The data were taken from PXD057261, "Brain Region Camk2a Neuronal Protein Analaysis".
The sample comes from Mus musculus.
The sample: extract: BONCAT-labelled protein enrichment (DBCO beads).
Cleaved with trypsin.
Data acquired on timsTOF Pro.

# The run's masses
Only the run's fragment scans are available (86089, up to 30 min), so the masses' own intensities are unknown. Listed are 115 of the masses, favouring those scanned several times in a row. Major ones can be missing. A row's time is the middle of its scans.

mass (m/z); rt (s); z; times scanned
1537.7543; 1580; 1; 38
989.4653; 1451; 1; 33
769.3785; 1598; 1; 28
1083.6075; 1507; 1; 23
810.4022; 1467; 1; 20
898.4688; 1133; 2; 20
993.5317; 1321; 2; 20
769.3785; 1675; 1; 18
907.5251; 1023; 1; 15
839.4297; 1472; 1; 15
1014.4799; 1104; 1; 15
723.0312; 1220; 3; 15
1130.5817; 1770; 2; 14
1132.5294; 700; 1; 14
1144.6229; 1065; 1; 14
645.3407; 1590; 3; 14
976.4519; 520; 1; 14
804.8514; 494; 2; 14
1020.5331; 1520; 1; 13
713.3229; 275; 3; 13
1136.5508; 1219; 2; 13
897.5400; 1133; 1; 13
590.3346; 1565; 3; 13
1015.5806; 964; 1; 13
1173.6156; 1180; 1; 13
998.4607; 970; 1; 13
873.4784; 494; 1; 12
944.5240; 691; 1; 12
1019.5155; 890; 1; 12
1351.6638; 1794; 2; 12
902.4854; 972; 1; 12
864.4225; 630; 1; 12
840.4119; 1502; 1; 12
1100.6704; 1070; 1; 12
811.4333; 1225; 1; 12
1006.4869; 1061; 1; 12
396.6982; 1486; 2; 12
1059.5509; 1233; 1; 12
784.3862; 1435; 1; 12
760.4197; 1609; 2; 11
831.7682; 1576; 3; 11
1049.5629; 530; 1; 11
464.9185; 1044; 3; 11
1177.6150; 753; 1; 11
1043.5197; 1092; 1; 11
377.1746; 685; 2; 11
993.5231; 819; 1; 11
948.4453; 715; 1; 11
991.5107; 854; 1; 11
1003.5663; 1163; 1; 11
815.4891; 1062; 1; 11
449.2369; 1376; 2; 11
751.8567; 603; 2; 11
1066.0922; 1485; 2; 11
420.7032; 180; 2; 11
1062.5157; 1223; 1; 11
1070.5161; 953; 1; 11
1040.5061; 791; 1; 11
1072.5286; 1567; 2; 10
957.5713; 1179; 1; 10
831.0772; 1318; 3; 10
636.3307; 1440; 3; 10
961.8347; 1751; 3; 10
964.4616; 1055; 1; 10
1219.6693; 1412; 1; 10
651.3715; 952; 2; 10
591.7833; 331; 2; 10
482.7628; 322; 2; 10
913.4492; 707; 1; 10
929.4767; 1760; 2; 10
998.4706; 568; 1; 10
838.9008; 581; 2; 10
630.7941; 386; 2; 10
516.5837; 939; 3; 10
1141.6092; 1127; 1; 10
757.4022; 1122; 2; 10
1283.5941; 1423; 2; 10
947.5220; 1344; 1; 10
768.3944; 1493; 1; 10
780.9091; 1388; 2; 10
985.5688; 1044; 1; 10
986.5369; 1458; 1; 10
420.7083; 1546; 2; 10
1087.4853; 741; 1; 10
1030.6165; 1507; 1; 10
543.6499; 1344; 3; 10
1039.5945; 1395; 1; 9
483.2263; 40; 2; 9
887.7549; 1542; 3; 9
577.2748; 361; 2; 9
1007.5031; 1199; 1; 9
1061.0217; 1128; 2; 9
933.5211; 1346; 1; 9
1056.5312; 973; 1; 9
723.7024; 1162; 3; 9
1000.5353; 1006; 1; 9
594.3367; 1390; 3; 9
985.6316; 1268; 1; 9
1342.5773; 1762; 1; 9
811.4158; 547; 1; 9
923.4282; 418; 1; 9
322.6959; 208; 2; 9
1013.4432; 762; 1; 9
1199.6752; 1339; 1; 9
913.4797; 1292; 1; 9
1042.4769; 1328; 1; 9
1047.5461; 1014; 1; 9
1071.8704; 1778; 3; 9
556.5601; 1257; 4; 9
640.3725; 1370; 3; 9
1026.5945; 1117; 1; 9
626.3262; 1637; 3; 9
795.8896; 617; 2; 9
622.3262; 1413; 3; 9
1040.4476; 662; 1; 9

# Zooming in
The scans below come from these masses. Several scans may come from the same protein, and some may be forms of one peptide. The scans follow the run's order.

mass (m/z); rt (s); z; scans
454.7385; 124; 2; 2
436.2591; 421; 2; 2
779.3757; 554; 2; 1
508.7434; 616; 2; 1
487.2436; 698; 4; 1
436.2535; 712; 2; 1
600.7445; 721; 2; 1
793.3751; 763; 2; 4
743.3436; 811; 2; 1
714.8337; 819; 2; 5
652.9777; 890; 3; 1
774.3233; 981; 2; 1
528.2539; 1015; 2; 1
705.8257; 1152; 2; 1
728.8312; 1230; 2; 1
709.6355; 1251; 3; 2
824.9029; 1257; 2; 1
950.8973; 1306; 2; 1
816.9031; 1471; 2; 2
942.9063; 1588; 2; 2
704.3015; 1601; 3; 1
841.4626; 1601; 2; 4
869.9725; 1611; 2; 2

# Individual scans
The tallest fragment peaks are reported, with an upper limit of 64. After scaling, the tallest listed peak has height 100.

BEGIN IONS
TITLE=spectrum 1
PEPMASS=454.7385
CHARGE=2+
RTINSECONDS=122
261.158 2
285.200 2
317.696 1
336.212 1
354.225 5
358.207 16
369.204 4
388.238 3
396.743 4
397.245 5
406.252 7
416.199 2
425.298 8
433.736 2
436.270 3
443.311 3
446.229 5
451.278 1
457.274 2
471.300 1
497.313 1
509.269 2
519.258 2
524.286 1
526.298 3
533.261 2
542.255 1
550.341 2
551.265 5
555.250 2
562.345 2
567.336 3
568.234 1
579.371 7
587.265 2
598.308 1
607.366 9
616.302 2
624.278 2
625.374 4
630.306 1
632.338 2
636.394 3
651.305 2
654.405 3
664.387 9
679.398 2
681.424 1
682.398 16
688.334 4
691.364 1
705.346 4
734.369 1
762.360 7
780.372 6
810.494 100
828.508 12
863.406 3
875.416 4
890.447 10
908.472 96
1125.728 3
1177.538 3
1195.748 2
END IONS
First choice: RKS[Phospho]VPGGK (0.98)
Source protein: Ras/Rap GTPase-activating protein SynGAP (Syngap1, F6SEU4)
Fragment assignments:
y3 261.158
b2 285.200
b3-98 354.225
y4 358.207
precursor-17^2+ 446.229
y5 457.274
y6-98 526.298
b4-18 533.261
b5-98 550.341
b4 551.265
b6-98 607.366
y6 624.278
b5-18 630.306
y7-98 654.405
b7-98 664.387
b6 705.346
y7-18 734.369
b7 762.360
precursor 908.472

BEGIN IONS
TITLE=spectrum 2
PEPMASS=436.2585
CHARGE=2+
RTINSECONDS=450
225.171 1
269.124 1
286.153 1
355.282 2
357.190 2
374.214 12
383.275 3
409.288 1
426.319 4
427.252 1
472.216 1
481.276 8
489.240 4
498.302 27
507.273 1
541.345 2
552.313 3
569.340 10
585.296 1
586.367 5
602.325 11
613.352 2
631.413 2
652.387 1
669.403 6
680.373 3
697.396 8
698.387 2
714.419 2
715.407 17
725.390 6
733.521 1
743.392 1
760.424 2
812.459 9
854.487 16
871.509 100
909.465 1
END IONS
First choice: RLLDAQR (0.98)
Source protein: a variant or close relative of Ras/Rap GTPase-activating protein SynGAP (Syngap1, F6SEU4)
Fragment assignments:
y2-17 286.153
a3 355.282
y3-17 357.190
y3 374.214
b3 383.275
precursor-18^2+ 427.252
y4-17 472.216
b4-17 481.276
y4 489.240
b4 498.302
a5 541.345
b5-17 552.313
b5 569.340
y5-17 585.296
y5 602.325
a6 669.403
b6-17 680.373
b6 697.396
y6-17 698.387
y6 715.407
precursor 871.509

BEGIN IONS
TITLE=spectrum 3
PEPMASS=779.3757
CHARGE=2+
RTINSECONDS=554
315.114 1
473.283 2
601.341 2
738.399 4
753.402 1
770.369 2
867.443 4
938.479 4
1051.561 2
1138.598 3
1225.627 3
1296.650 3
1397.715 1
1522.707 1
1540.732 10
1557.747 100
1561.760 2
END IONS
First choice: C[Carbamidomethyl]TASSLAEHQANLR (0.99)
Source protein: Ras/Rap GTPase-activating protein SynGAP (Syngap1, F6SEU4)
Fragment assignments:
b3-18 315.114
y4 473.283
y5 601.341
y6 738.399
precursor-18^2+ 770.369
y7 867.443
y8 938.479
y9 1051.561
y10 1138.598
y11 1225.627
y13 1397.715
precursor 1557.747

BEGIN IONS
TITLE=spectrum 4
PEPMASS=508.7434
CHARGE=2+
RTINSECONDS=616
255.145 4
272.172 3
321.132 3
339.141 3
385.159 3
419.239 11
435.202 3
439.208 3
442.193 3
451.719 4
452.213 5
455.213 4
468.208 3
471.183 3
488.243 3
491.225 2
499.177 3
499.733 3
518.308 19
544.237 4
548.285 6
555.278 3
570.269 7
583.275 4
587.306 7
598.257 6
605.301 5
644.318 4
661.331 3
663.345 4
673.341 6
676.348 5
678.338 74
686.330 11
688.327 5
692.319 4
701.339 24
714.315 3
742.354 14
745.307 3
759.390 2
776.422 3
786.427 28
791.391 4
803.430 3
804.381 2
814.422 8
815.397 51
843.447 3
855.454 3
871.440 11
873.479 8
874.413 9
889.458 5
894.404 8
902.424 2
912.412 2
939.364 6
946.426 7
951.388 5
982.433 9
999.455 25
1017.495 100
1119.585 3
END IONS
First choice: NSHC[Carbamidomethyl]VFPR (0.99)
Source protein: Ras/Rap GTPase-activating protein SynGAP (Syngap1, F6SEU4)
Fragment assignments:
y2-17 255.145
y2 272.172
b3-18 321.132
b3 339.141
y3 419.239
y7^2+ 451.719
precursor-18^2+ 499.733
y4 518.308
internal HC[Carbamidomethyl]VF 544.237
y5 678.338
b6 745.307
y6 815.397
y7 902.424

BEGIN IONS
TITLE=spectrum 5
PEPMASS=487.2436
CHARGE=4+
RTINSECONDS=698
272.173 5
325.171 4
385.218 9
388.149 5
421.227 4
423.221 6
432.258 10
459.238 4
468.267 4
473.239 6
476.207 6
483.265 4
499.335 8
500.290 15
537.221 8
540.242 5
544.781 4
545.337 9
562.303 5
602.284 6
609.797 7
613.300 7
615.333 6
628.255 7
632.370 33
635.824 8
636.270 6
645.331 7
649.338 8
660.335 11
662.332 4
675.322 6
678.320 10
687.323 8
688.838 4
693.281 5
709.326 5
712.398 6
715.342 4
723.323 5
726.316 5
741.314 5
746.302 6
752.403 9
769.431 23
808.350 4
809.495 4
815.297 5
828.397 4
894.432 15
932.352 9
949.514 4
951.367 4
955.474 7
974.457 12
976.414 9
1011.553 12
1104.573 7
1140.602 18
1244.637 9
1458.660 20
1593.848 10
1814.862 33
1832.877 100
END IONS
First choice: LDREYEEEIHSLKER (0.99)
Source protein: a variant or close relative of Ras/Rap GTPase-activating protein SynGAP (Syngap1, F6SEU4)
Fragment assignments:
b3 385.218
y3 432.258
y4 545.337
y5 632.370
y6-17 752.403
y6 769.431
y8 1011.553
y9 1140.602
y14-18 1814.862
y14 1832.877

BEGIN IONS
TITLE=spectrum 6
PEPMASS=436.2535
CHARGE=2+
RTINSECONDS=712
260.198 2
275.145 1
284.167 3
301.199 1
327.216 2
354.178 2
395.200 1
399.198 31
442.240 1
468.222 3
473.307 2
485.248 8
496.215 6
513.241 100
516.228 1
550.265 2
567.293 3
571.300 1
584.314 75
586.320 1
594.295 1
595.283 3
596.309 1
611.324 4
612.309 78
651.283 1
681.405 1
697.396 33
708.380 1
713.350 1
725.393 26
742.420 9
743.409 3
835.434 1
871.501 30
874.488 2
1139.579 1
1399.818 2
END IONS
First choice: [Formyl]-RVDNVLK (0.80)
Source protein: Ras/Rap GTPase-activating protein SynGAP (Syngap1, F6SEU4), if the peptide is right
Fragment assignments:
y2 260.198
b3 399.198
y4 473.307
a4 485.248
b4-17 496.215
b4 513.241
a5 584.314
b5-18 594.295
b5-17 595.283
b5 612.309
a6 697.396
b6 725.393
precursor 871.501

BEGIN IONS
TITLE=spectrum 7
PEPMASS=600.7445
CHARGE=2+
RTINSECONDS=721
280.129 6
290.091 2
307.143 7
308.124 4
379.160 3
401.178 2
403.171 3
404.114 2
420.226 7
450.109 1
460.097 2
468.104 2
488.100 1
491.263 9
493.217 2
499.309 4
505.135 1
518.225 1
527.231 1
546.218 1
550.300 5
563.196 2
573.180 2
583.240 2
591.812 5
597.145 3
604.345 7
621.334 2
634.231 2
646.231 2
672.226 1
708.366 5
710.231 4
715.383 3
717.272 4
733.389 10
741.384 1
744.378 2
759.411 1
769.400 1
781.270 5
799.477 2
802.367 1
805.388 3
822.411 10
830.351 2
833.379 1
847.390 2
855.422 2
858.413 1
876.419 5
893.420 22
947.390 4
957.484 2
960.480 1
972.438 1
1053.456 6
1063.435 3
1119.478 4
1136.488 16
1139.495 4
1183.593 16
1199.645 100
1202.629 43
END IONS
First choice: M[Oxidation]C[Carbamidomethyl]C[Carbamidomethyl]ELALC[Carbamidomethyl]K (0.99)
Source protein: Ras/Rap GTPase-activating protein SynGAP (Syngap1, F6SEU4)
Fragment assignments:
y2 307.143
y3 420.226
internal C[Carbamidomethyl]C[Carbamidomethyl]E 450.109
b3 468.104
y4 491.263
y8-18^2+ 518.225
y8^2+ 527.231
internal C[Carbamidomethyl]C[Carbamidomethyl]EL 563.196
b4 597.145
y5 604.345
b5-64 646.231
b5 710.231
y6-18 715.383
b6-64 717.272
y6 733.389
b6 781.270
b7-64 830.351
y7 893.420
y8 1053.456

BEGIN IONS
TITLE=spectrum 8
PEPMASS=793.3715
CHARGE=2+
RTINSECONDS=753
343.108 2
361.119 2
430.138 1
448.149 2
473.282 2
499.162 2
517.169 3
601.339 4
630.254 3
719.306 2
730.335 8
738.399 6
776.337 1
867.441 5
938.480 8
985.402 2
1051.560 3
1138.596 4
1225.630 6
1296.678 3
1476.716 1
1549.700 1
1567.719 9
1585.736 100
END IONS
Compared with scan 3, this peptide measures about 27.99 Da heavier. Recurring here: that scan's y4, y5, y6, y7, y8, y9, y10 and y11.
First choice: [Formyl]-C[Carbamidomethyl]TASSLAEHQANLR (0.85); or C[Carbamidomethyl]T[Formyl]ASSLAEHQANLR (0.05)
The doubt is over which residue is modified.
Source protein: Ras/Rap GTPase-activating protein SynGAP (Syngap1, F6SEU4)
Fragment assignments (first sequence):
b3-18 343.108
b3 361.119
b4-18 430.138
b4 448.149
y4 473.282
b5-18 517.169
y5 601.339
b6-18 630.254
b7 719.306
y6 738.399
y7 867.441
y8 938.480
b9 985.402
y9 1051.560
y10 1138.596
y11 1225.630
precursor 1585.736

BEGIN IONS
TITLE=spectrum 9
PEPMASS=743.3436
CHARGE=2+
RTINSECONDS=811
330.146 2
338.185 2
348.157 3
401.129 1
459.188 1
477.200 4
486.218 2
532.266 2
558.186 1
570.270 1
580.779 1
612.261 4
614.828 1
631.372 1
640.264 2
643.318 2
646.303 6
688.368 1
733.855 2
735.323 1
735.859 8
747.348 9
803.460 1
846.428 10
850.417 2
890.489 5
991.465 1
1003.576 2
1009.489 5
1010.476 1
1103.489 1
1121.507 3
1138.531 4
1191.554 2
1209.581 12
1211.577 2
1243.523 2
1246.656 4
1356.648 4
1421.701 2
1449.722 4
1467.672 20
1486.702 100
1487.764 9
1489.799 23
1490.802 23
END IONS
First choice: EFAEYVTNH[Carbamidomethyl]YR (0.90)
Source protein: Ras/Rap GTPase-activating protein SynGAP (Syngap1, F6SEU4)
Fragment assignments:
b3-18 330.146
y2 338.185
b3 348.157
b4-18 459.188
b4 477.200
y3 532.266
b5 640.264
y4 646.303
y5 747.348
y6 846.428
y7-18 991.465
y7 1009.489
y8-17 1121.507
y8 1138.531
y9-18 1191.554
y9 1209.581
y10 1356.648

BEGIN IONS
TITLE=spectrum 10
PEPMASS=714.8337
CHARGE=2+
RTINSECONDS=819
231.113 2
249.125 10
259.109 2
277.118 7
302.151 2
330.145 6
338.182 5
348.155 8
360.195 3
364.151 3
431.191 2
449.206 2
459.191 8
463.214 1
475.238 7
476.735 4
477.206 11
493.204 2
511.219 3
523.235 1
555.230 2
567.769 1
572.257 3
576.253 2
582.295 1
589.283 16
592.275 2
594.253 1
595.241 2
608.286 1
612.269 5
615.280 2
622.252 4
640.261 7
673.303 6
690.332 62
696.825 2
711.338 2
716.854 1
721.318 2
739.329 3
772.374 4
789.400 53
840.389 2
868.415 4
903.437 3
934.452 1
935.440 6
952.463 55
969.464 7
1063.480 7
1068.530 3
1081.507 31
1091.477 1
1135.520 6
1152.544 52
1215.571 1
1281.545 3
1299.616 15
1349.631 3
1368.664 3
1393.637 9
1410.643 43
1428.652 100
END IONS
Compared with scan 9, this peptide measures about 57.02 Da lighter. The peaks in common include scan 9's b3, b5 and y2. Moved by the same mass: that scan's y3 to 475.238, y4 to 589.283, y5 to 690.332, y6 to 789.400, y7 to 952.463.
First choice: EFAEYVTNHYR (0.99)
Source protein: Ras/Rap GTPase-activating protein SynGAP (Syngap1, F6SEU4)
Fragment assignments:
a2 249.125
b2-18 259.109
b2 277.118
b3-18 330.145
y2 338.182
b3 348.155
internal AEY 364.151
b4-18 459.191
y3 475.238
y7^2+ 476.735
internal FAEY 511.219
y9-18^2+ 567.769
y4-17 572.257
y4 589.283
a5 612.269
b5-18 622.252
b5 640.261
y5-17 673.303
y5 690.332
a6 711.338
b6-18 721.318
b6 739.329
y6-17 772.374
y6 789.400
y7-18 934.452
y7-17 935.440
y7 952.463
a9 1063.480
y8 1081.507
b9 1091.477
y9-17 1135.520
y9 1152.544
y10 1299.616
precursor 1428.652

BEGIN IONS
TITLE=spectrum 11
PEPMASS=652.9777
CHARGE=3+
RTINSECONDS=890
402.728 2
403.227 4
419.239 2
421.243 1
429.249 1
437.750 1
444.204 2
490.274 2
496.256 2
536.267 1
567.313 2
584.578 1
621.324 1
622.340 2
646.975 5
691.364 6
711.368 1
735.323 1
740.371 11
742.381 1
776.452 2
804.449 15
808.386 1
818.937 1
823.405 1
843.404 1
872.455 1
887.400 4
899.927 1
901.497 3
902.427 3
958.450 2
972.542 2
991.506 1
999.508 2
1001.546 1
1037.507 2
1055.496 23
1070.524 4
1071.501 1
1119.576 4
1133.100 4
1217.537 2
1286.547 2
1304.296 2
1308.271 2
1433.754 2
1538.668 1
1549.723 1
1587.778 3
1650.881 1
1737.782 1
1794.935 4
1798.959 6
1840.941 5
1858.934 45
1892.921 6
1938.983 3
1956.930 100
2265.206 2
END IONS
First choice: ASIHRGS[Phospho]IPAM[Oxidation]SYAPFR (0.95)
Source protein: Ras/Rap GTPase-activating protein SynGAP (Syngap1, F6SEU4)
Fragment assignments:
b8-98^2+ 402.728
y3 419.239
y7^2+ 444.204
y4 490.274
b6 622.340
precursor-18^3+ 646.975
b7-98 691.364
y6 740.371
b8-98 804.449
y7-64 823.405
y7 887.400
y15^2+ 899.927
b9-98 901.497
b8 902.427
y8 958.450
b10-98 972.542
y9-18 1037.507
y9 1055.496
b10 1070.524
b11-98 1119.576
b11 1217.537
b12-18 1286.547
b14 1538.668
y14-98 1587.778

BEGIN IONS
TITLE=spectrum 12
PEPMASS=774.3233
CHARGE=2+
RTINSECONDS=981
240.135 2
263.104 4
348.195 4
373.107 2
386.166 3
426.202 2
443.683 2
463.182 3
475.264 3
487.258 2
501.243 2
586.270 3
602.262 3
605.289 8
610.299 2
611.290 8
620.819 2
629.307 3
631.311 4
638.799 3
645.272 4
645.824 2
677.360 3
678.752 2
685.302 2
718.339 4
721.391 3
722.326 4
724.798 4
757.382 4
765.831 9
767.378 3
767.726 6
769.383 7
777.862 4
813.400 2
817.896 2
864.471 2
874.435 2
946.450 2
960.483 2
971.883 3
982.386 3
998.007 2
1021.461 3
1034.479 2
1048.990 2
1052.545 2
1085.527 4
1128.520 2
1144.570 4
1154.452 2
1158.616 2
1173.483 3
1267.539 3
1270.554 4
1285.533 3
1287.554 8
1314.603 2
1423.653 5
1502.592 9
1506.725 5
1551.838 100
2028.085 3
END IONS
First choice: DFLSDM[Oxidation]AM[Oxidation]SEVDR (0.60)
Source protein: Ras/Rap GTPase-activating protein SynGAP (Syngap1, F6SEU4), if the peptide is right
Fragment assignments:
b2 263.104
a3 348.195
y5 605.289
y10-18 1154.452
y11-18 1267.539
y11 1285.533

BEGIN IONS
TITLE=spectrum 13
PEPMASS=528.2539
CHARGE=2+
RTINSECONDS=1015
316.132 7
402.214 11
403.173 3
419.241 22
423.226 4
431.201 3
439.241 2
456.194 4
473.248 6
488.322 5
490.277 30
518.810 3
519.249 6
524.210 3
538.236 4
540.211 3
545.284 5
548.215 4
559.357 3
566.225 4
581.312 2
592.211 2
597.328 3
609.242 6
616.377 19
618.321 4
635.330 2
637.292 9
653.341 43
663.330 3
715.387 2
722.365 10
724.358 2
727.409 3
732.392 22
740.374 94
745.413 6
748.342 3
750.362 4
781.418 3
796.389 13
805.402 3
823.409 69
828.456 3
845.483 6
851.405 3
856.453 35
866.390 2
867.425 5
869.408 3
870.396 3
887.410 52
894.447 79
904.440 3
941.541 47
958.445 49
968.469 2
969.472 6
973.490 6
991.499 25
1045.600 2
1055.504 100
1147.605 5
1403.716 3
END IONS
Compared with scan 11, this peptide measures about 901.42 Da lighter. The peaks in common include scan 11's y3, y4, y6, y7 and y8.
First choice: PAM[Oxidation]SYAPFR (0.99)
Source protein: Ras/Rap GTPase-activating protein SynGAP (Syngap1, F6SEU4)
Fragment assignments:
b3 316.132
y3-17 402.214
y3 419.241
y4-17 473.248
y4 490.277
precursor-18^2+ 519.249
a5 538.236
b5-18 548.215
b5 566.225
y5 653.341
y6-18 722.365
y6 740.374
y7-64 823.409
y7-18 869.408
y7 887.410
y8-64 894.447
y8 958.445
precursor 1055.504

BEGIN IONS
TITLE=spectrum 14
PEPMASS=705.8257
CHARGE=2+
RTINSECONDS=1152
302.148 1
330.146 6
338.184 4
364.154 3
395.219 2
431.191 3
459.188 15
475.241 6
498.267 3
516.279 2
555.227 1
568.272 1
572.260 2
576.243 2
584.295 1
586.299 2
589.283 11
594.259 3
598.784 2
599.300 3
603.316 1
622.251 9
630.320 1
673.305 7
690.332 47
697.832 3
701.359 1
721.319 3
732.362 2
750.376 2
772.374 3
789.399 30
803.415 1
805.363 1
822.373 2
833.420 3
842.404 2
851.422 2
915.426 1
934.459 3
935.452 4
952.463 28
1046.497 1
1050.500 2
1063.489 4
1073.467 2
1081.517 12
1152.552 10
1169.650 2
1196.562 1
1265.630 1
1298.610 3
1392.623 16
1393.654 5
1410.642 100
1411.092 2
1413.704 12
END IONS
Compared with scan 10, this peptide measures about 18.02 Da lighter. The peaks in common include scan 10's y2, y3, y4, y5, y6, y7, y8 and y9. Shifted by that mass: that scan's b3 to 330.146, b5 to 622.251, b6 to 721.319, b9 to 1073.467.
First choice: [Glu->pyro-Glu]-EFAEYVTNHYR (0.75)
Source protein: Ras/Rap GTPase-activating protein SynGAP (Syngap1, F6SEU4), if the peptide is right
Fragment assignments:
a3 302.148
b3 330.146
y2 338.184
a4 431.191
b4 459.188
y3 475.241
y4-17 572.260
y4 589.283
a5 594.259
b5 622.251
y5-17 673.305
y5 690.332
b6 721.319
y6-17 772.374
y6 789.399
b7 822.373
y7-18 934.459
y7 952.463
y8-18 1063.489
b9 1073.467
y8 1081.517
y9 1152.552
precursor 1410.642

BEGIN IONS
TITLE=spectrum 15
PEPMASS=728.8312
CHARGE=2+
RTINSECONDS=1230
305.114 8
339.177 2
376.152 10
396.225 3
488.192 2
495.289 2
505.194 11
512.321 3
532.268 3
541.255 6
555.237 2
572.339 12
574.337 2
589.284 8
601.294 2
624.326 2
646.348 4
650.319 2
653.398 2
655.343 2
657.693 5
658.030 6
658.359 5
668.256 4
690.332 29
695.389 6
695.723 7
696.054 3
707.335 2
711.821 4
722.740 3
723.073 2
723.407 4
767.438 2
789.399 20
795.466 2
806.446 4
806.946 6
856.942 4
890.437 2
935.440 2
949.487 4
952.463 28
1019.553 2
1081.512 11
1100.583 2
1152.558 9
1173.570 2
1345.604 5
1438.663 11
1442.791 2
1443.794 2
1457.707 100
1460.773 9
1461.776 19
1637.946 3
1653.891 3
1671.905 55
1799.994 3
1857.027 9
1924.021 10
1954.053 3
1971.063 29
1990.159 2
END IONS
Compared with scan 10, the neutral mass is about 27.99 Da heavier. Recurring here: scan 10's y4, y5, y6, y7, y8 and y9. Moved by the same mass: scan 10's b2 to 305.114, b3 to 376.152, b5 to 668.256.
First choice: [Formyl]-EFAEYVTNHYR (0.90)
Source protein: Ras/Rap GTPase-activating protein SynGAP (Syngap1, F6SEU4)
Fragment assignments:
b2 305.114
b3 376.152
b4 505.194
y8^2+ 541.255
y4 589.284
y10^2+ 650.319
b5 668.256
y5 690.332
y6 789.399
y7-17 935.440
y7 952.463
y8 1081.512
y9 1152.558

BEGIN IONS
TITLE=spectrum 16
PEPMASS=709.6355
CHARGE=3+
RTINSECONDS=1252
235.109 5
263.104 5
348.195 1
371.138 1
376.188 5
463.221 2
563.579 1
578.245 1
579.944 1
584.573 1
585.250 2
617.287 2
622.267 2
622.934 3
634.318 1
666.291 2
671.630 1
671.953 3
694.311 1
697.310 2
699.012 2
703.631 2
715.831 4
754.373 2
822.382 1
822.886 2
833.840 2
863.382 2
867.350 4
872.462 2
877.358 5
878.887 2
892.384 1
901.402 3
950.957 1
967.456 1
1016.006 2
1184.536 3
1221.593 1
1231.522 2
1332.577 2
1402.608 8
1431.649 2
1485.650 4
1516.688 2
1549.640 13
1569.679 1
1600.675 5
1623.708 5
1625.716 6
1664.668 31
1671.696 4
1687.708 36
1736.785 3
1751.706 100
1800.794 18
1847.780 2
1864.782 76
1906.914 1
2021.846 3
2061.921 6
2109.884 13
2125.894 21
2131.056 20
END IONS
First choice: DFLSDMAM[Dioxidation]SEVDRFM[Oxidation]ER (0.25); or DFLSDM[Dioxidation]AMSEVDRFM[Oxidation]ER (0.15)
The doubt is over which residue is modified.
Source protein: Ras/Rap GTPase-activating protein SynGAP (Syngap1, F6SEU4), if the peptide is right
Fragment assignments (first sequence):
a2 235.109
b2 263.104
a3 348.195
b3 376.188
b4 463.221
b5 578.245
y14^3+ 584.573
y15^3+ 622.267
precursor-18^3+ 703.631
y5 754.373
y14-18^2+ 867.350
y9 1184.536
y12-64 1485.650
y12 1549.640
y13-64 1600.675
y13 1664.668
y14-64 1687.708
y14 1751.706
y15-64 1800.794
y15-17 1847.780
y15 1864.782

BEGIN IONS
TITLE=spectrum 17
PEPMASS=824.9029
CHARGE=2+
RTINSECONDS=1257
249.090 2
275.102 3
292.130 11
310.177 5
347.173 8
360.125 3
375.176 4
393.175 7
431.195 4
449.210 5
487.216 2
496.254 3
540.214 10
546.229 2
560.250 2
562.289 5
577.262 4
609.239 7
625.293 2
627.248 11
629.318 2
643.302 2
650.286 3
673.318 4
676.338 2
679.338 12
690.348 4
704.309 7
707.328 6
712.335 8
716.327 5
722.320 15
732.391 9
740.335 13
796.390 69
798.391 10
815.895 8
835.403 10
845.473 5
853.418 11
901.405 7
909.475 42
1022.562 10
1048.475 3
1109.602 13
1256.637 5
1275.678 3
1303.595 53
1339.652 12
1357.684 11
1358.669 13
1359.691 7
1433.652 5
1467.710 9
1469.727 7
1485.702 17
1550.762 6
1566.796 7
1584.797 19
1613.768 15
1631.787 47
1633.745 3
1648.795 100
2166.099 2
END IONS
First choice: YQTM[Oxidation]SILPM[Oxidation]ELYK (0.99)
Source protein: Ras/Rap GTPase-activating protein SynGAP (Syngap1, F6SEU4)
Fragment assignments:
internal TM[Oxidation] 249.090
b2-17 275.102
b2 292.130
y2 310.177
b3 393.175
internal TM[Oxidation]SI 449.210
b4 540.214
b5-18 609.239
b5 627.248
internal PM[Oxidation]ELY 650.286
y11^2+ 679.338
a6 712.335
b6-18 722.320
y6-64 732.391
b6 740.335
y6 796.390
precursor-18^2+ 815.895
b7-18 835.403
b7 853.418
y7 909.475
y8 1022.562
y9 1109.602
y10 1256.637
b11 1339.652
y11 1357.684
y12-18 1467.710
precursor 1648.795
Probable second peptide in the scan: FAQPGTFEFEYASR, 2+, precursor 825.38. Ions: b3 347.173, y4 496.254, y5 625.293, y7 901.405, y8 1048.475, y11 1303.595

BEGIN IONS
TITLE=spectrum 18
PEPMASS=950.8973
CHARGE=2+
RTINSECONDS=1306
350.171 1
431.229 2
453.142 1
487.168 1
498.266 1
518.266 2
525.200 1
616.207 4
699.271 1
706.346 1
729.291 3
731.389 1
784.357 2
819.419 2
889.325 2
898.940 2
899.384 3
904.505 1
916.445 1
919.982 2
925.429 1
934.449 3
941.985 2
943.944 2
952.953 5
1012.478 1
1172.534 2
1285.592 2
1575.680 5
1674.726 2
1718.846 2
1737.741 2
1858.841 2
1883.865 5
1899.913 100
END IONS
First choice: YYC[Carbamidomethyl]ELC[Carbamidomethyl]LDDM[Oxidation]LYAR (0.90)
Source protein: Ras/Rap GTPase-activating protein SynGAP (Syngap1, F6SEU4)
Fragment assignments:
b3 487.168
b4 616.207
b5 729.291
y6 784.357
b6 889.325
y7 899.384
y8 1012.478
y10 1285.592
y13 1737.741

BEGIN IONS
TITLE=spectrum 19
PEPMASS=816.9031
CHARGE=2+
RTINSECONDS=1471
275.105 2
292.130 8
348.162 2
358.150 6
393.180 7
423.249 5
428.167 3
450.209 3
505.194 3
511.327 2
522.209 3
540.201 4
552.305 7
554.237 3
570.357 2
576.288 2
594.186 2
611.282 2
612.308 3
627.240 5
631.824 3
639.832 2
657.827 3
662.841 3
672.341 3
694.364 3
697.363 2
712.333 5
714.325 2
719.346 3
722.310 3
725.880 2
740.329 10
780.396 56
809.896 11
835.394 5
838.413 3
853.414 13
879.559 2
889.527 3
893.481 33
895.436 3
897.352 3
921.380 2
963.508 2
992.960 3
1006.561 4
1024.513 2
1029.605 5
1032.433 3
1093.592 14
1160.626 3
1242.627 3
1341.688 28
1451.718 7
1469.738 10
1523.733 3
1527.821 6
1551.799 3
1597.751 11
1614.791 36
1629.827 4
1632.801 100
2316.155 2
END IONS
Against scan 17, this peptide measures about 16.00 Da lighter. The peaks in common include scan 17's b2, b3, b5, b6 and b7. Moved by the same mass: that scan's y6 to 780.396, y7 to 893.481, y8 to 1006.561, y9 to 1093.592, y11 to 1341.688.
First choice: YQTM[Oxidation]SILPMELYK (0.99)
Source protein: Ras/Rap GTPase-activating protein SynGAP (Syngap1, F6SEU4)
Fragment assignments:
b2-17 275.105
b2 292.130
internal M[Oxidation]SI 348.162
b3 393.180
b4-18 522.209
y4 552.305
y10-17^2+ 612.308
b5 627.240
y11-17^2+ 662.841
a6 712.333
b6-18 722.310
b6 740.329
y6 780.396
b7-18 835.394
b7 853.414
y7 893.481
y8 1006.561
y9 1093.592
y11 1341.688
y12-18 1451.718
y12 1469.738
precursor 1632.801

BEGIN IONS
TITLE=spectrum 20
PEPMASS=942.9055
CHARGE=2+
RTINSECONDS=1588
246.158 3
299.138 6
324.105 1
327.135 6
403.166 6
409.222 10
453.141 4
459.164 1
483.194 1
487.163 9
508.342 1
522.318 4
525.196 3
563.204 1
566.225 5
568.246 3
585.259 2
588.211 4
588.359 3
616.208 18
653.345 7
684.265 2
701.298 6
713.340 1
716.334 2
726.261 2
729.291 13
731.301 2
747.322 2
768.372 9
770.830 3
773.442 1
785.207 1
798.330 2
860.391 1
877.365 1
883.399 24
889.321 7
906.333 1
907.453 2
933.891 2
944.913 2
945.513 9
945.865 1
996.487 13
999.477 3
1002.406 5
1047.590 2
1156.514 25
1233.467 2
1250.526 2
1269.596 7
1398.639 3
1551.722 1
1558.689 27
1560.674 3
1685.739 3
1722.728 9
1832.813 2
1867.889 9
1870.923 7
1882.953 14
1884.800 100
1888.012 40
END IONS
Against scan 18, the neutral mass is about 15.98 Da lighter. The peaks in common include scan 18's b3, b4, b5 and b6. Shifted by that mass: that scan's y6 to 768.372, y7 to 883.399, y8 to 996.487, y10 to 1269.596.
First choice: YYC[Carbamidomethyl]ELC[Carbamidomethyl]LDDMLYAR (0.99)
Source protein: Ras/Rap GTPase-activating protein SynGAP (Syngap1, F6SEU4)
Fragment assignments:
y2 246.158
a2 299.138
b2 327.135
internal C[Carbamidomethyl]EL 403.166
y3 409.222
internal YC[Carbamidomethyl]E 453.141
a3 459.164
b3 487.163
internal YC[Carbamidomethyl]EL 566.225
a4 588.211
b4 616.208
y5 653.345
a5 701.298
b5 729.291
y6 768.372
y12-18^2+ 770.830
y7 883.399
b6 889.321
precursor-18^2+ 933.891
y8 996.487
b7 1002.406
y9 1156.514
y10 1269.596
y11 1398.639
y12 1558.689
precursor 1884.800

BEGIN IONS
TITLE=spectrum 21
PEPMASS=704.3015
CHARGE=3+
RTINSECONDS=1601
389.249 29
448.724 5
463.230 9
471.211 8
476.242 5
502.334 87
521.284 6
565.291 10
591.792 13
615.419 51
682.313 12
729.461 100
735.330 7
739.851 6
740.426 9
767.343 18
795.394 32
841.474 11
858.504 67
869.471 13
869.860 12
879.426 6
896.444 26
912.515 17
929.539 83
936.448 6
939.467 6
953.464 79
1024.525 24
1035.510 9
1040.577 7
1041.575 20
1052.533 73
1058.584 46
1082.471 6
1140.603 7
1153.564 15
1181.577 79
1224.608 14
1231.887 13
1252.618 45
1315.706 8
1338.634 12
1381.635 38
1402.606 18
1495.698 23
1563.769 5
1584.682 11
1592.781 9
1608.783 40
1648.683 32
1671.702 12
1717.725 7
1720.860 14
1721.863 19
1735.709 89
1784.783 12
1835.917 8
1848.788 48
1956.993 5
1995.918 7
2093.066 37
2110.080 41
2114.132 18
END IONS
First choice: DFLSDMAM[Oxidation]SEVDRFM[Oxidation]ER (0.45); or DFLSDM[Oxidation]AM[Oxidation]SEVDRFMER (0.30); or DFLSDM[Oxidation]AMSEVDRFM[Oxidation]ER (0.20)
The doubt is over which residue is modified.
Source protein: Ras/Rap GTPase-activating protein SynGAP (Syngap1, F6SEU4)
Fragment assignments (first sequence):
y11 1402.606
y13-64 1584.682
y13 1648.683
y14-64 1671.702
y14-18 1717.725
y14 1735.709
y15 1848.788
Probable second peptide in the scan: WFHPNITGVEAENLLLTR, 3+, precursor 704.04. Ions: y3 389.249, b3 471.211, y4 502.334, y5 615.419, b5 682.313, y6 729.461, b6 795.394, y7 858.504, b7 896.444, y8 929.539, b8 953.464, b9 1052.533, y9 1058.584, b10 1181.577, b11 1252.618, b13 1495.698, b14 1608.783, b15 1721.863

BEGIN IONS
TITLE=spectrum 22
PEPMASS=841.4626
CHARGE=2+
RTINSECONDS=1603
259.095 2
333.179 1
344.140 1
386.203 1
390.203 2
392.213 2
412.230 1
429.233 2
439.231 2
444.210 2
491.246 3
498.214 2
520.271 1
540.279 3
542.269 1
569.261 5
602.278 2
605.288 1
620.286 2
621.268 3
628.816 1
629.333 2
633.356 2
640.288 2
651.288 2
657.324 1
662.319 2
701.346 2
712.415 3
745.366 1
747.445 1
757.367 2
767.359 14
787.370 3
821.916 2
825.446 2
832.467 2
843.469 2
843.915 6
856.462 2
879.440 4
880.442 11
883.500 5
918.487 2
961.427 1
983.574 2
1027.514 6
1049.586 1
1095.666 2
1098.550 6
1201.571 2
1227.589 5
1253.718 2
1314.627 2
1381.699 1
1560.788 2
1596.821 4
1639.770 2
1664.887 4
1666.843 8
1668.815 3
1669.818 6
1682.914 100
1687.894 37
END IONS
First choice: EEVASALVHILQSTGK (0.90)
Source protein: Ras/Rap GTPase-activating protein SynGAP (Syngap1, F6SEU4)
Fragment assignments:
b2 259.095
y4 392.213
b5-18 498.214
y5 520.271
b6-18 569.261
y6 633.356
y14^2+ 712.415
y8 883.500
y12 1253.718

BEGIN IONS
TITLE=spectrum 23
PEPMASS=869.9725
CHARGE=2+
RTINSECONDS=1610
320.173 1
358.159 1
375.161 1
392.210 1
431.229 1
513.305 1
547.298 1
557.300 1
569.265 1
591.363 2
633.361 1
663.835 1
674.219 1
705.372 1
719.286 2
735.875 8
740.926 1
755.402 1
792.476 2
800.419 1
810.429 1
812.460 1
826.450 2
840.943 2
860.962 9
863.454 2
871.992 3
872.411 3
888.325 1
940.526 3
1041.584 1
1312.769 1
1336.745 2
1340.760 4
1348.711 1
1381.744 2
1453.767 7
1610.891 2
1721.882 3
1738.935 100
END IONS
First choice: EEVASALVH[Carbamidomethyl]ILQSTGK (0.40)
Source protein: Ras/Rap GTPase-activating protein SynGAP (Syngap1, F6SEU4), if the peptide is right
Fragment assignments:
b3 358.159
y4 392.210
b6-18 569.265
y6 633.361
y14^2+ 740.926
precursor-18^2+ 860.962
y8 940.526
precursor 1738.935

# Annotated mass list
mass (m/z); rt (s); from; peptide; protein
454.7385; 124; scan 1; RKS[Phospho]VPGGK; Syngap1
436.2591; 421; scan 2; RLLDAQR; a variant or close relative of Syngap1
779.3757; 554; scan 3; C[Carbamidomethyl]TASSLAEHQANLR; Syngap1
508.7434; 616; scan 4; NSHC[Carbamidomethyl]VFPR; Syngap1
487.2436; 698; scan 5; LDREYEEEIHSLKER; a variant or close relative of Syngap1
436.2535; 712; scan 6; [Formyl]-RVDNVLK (uncertain); Syngap1, if the peptide is right
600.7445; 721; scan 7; M[Oxidation]C[Carbamidomethyl]C[Carbamidomethyl]ELALC[Carbamidomethyl]K; Syngap1
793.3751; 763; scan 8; [Formyl]-C[Carbamidomethyl]TASSLAEHQANLR (site uncertain); Syngap1
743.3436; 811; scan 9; EFAEYVTNH[Carbamidomethyl]YR; Syngap1
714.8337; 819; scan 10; EFAEYVTNHYR; Syngap1
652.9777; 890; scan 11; ASIHRGS[Phospho]IPAM[Oxidation]SYAPFR; Syngap1
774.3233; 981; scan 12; DFLSDM[Oxidation]AM[Oxidation]SEVDR (uncertain); Syngap1, if the peptide is right
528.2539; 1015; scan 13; PAM[Oxidation]SYAPFR; Syngap1
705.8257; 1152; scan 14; [Glu->pyro-Glu]-EFAEYVTNHYR (uncertain); Syngap1, if the peptide is right
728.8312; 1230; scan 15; [Formyl]-EFAEYVTNHYR; Syngap1
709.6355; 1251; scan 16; DFLSDMAM[Dioxidation]SEVDRFM[Oxidation]ER (only a guess); Syngap1, if the peptide is right
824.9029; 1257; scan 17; YQTM[Oxidation]SILPM[Oxidation]ELYK; Syngap1
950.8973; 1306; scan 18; YYC[Carbamidomethyl]ELC[Carbamidomethyl]LDDM[Oxidation]LYAR; Syngap1
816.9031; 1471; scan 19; YQTM[Oxidation]SILPMELYK; Syngap1
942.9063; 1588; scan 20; YYC[Carbamidomethyl]ELC[Carbamidomethyl]LDDMLYAR; Syngap1
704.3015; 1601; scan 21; DFLSDMAM[Oxidation]SEVDRFM[Oxidation]ER (site uncertain); Syngap1
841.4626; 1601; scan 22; EEVASALVHILQSTGK; Syngap1
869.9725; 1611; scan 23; EEVASALVH[Carbamidomethyl]ILQSTGK (only a guess); Syngap1, if the peptide is right

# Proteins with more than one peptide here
- Scans 1, 2, 3, 4, 5, 7, 8, 9, 10, 11, 13, 15, 17, 18, 19, 20, 21 and 22: 13 peptides of Ras/Rap GTPase-activating protein SynGAP (Syngap1, F6SEU4) or of its close relatives. Scans 6, 12, 14, 16 and 23 may belong here too.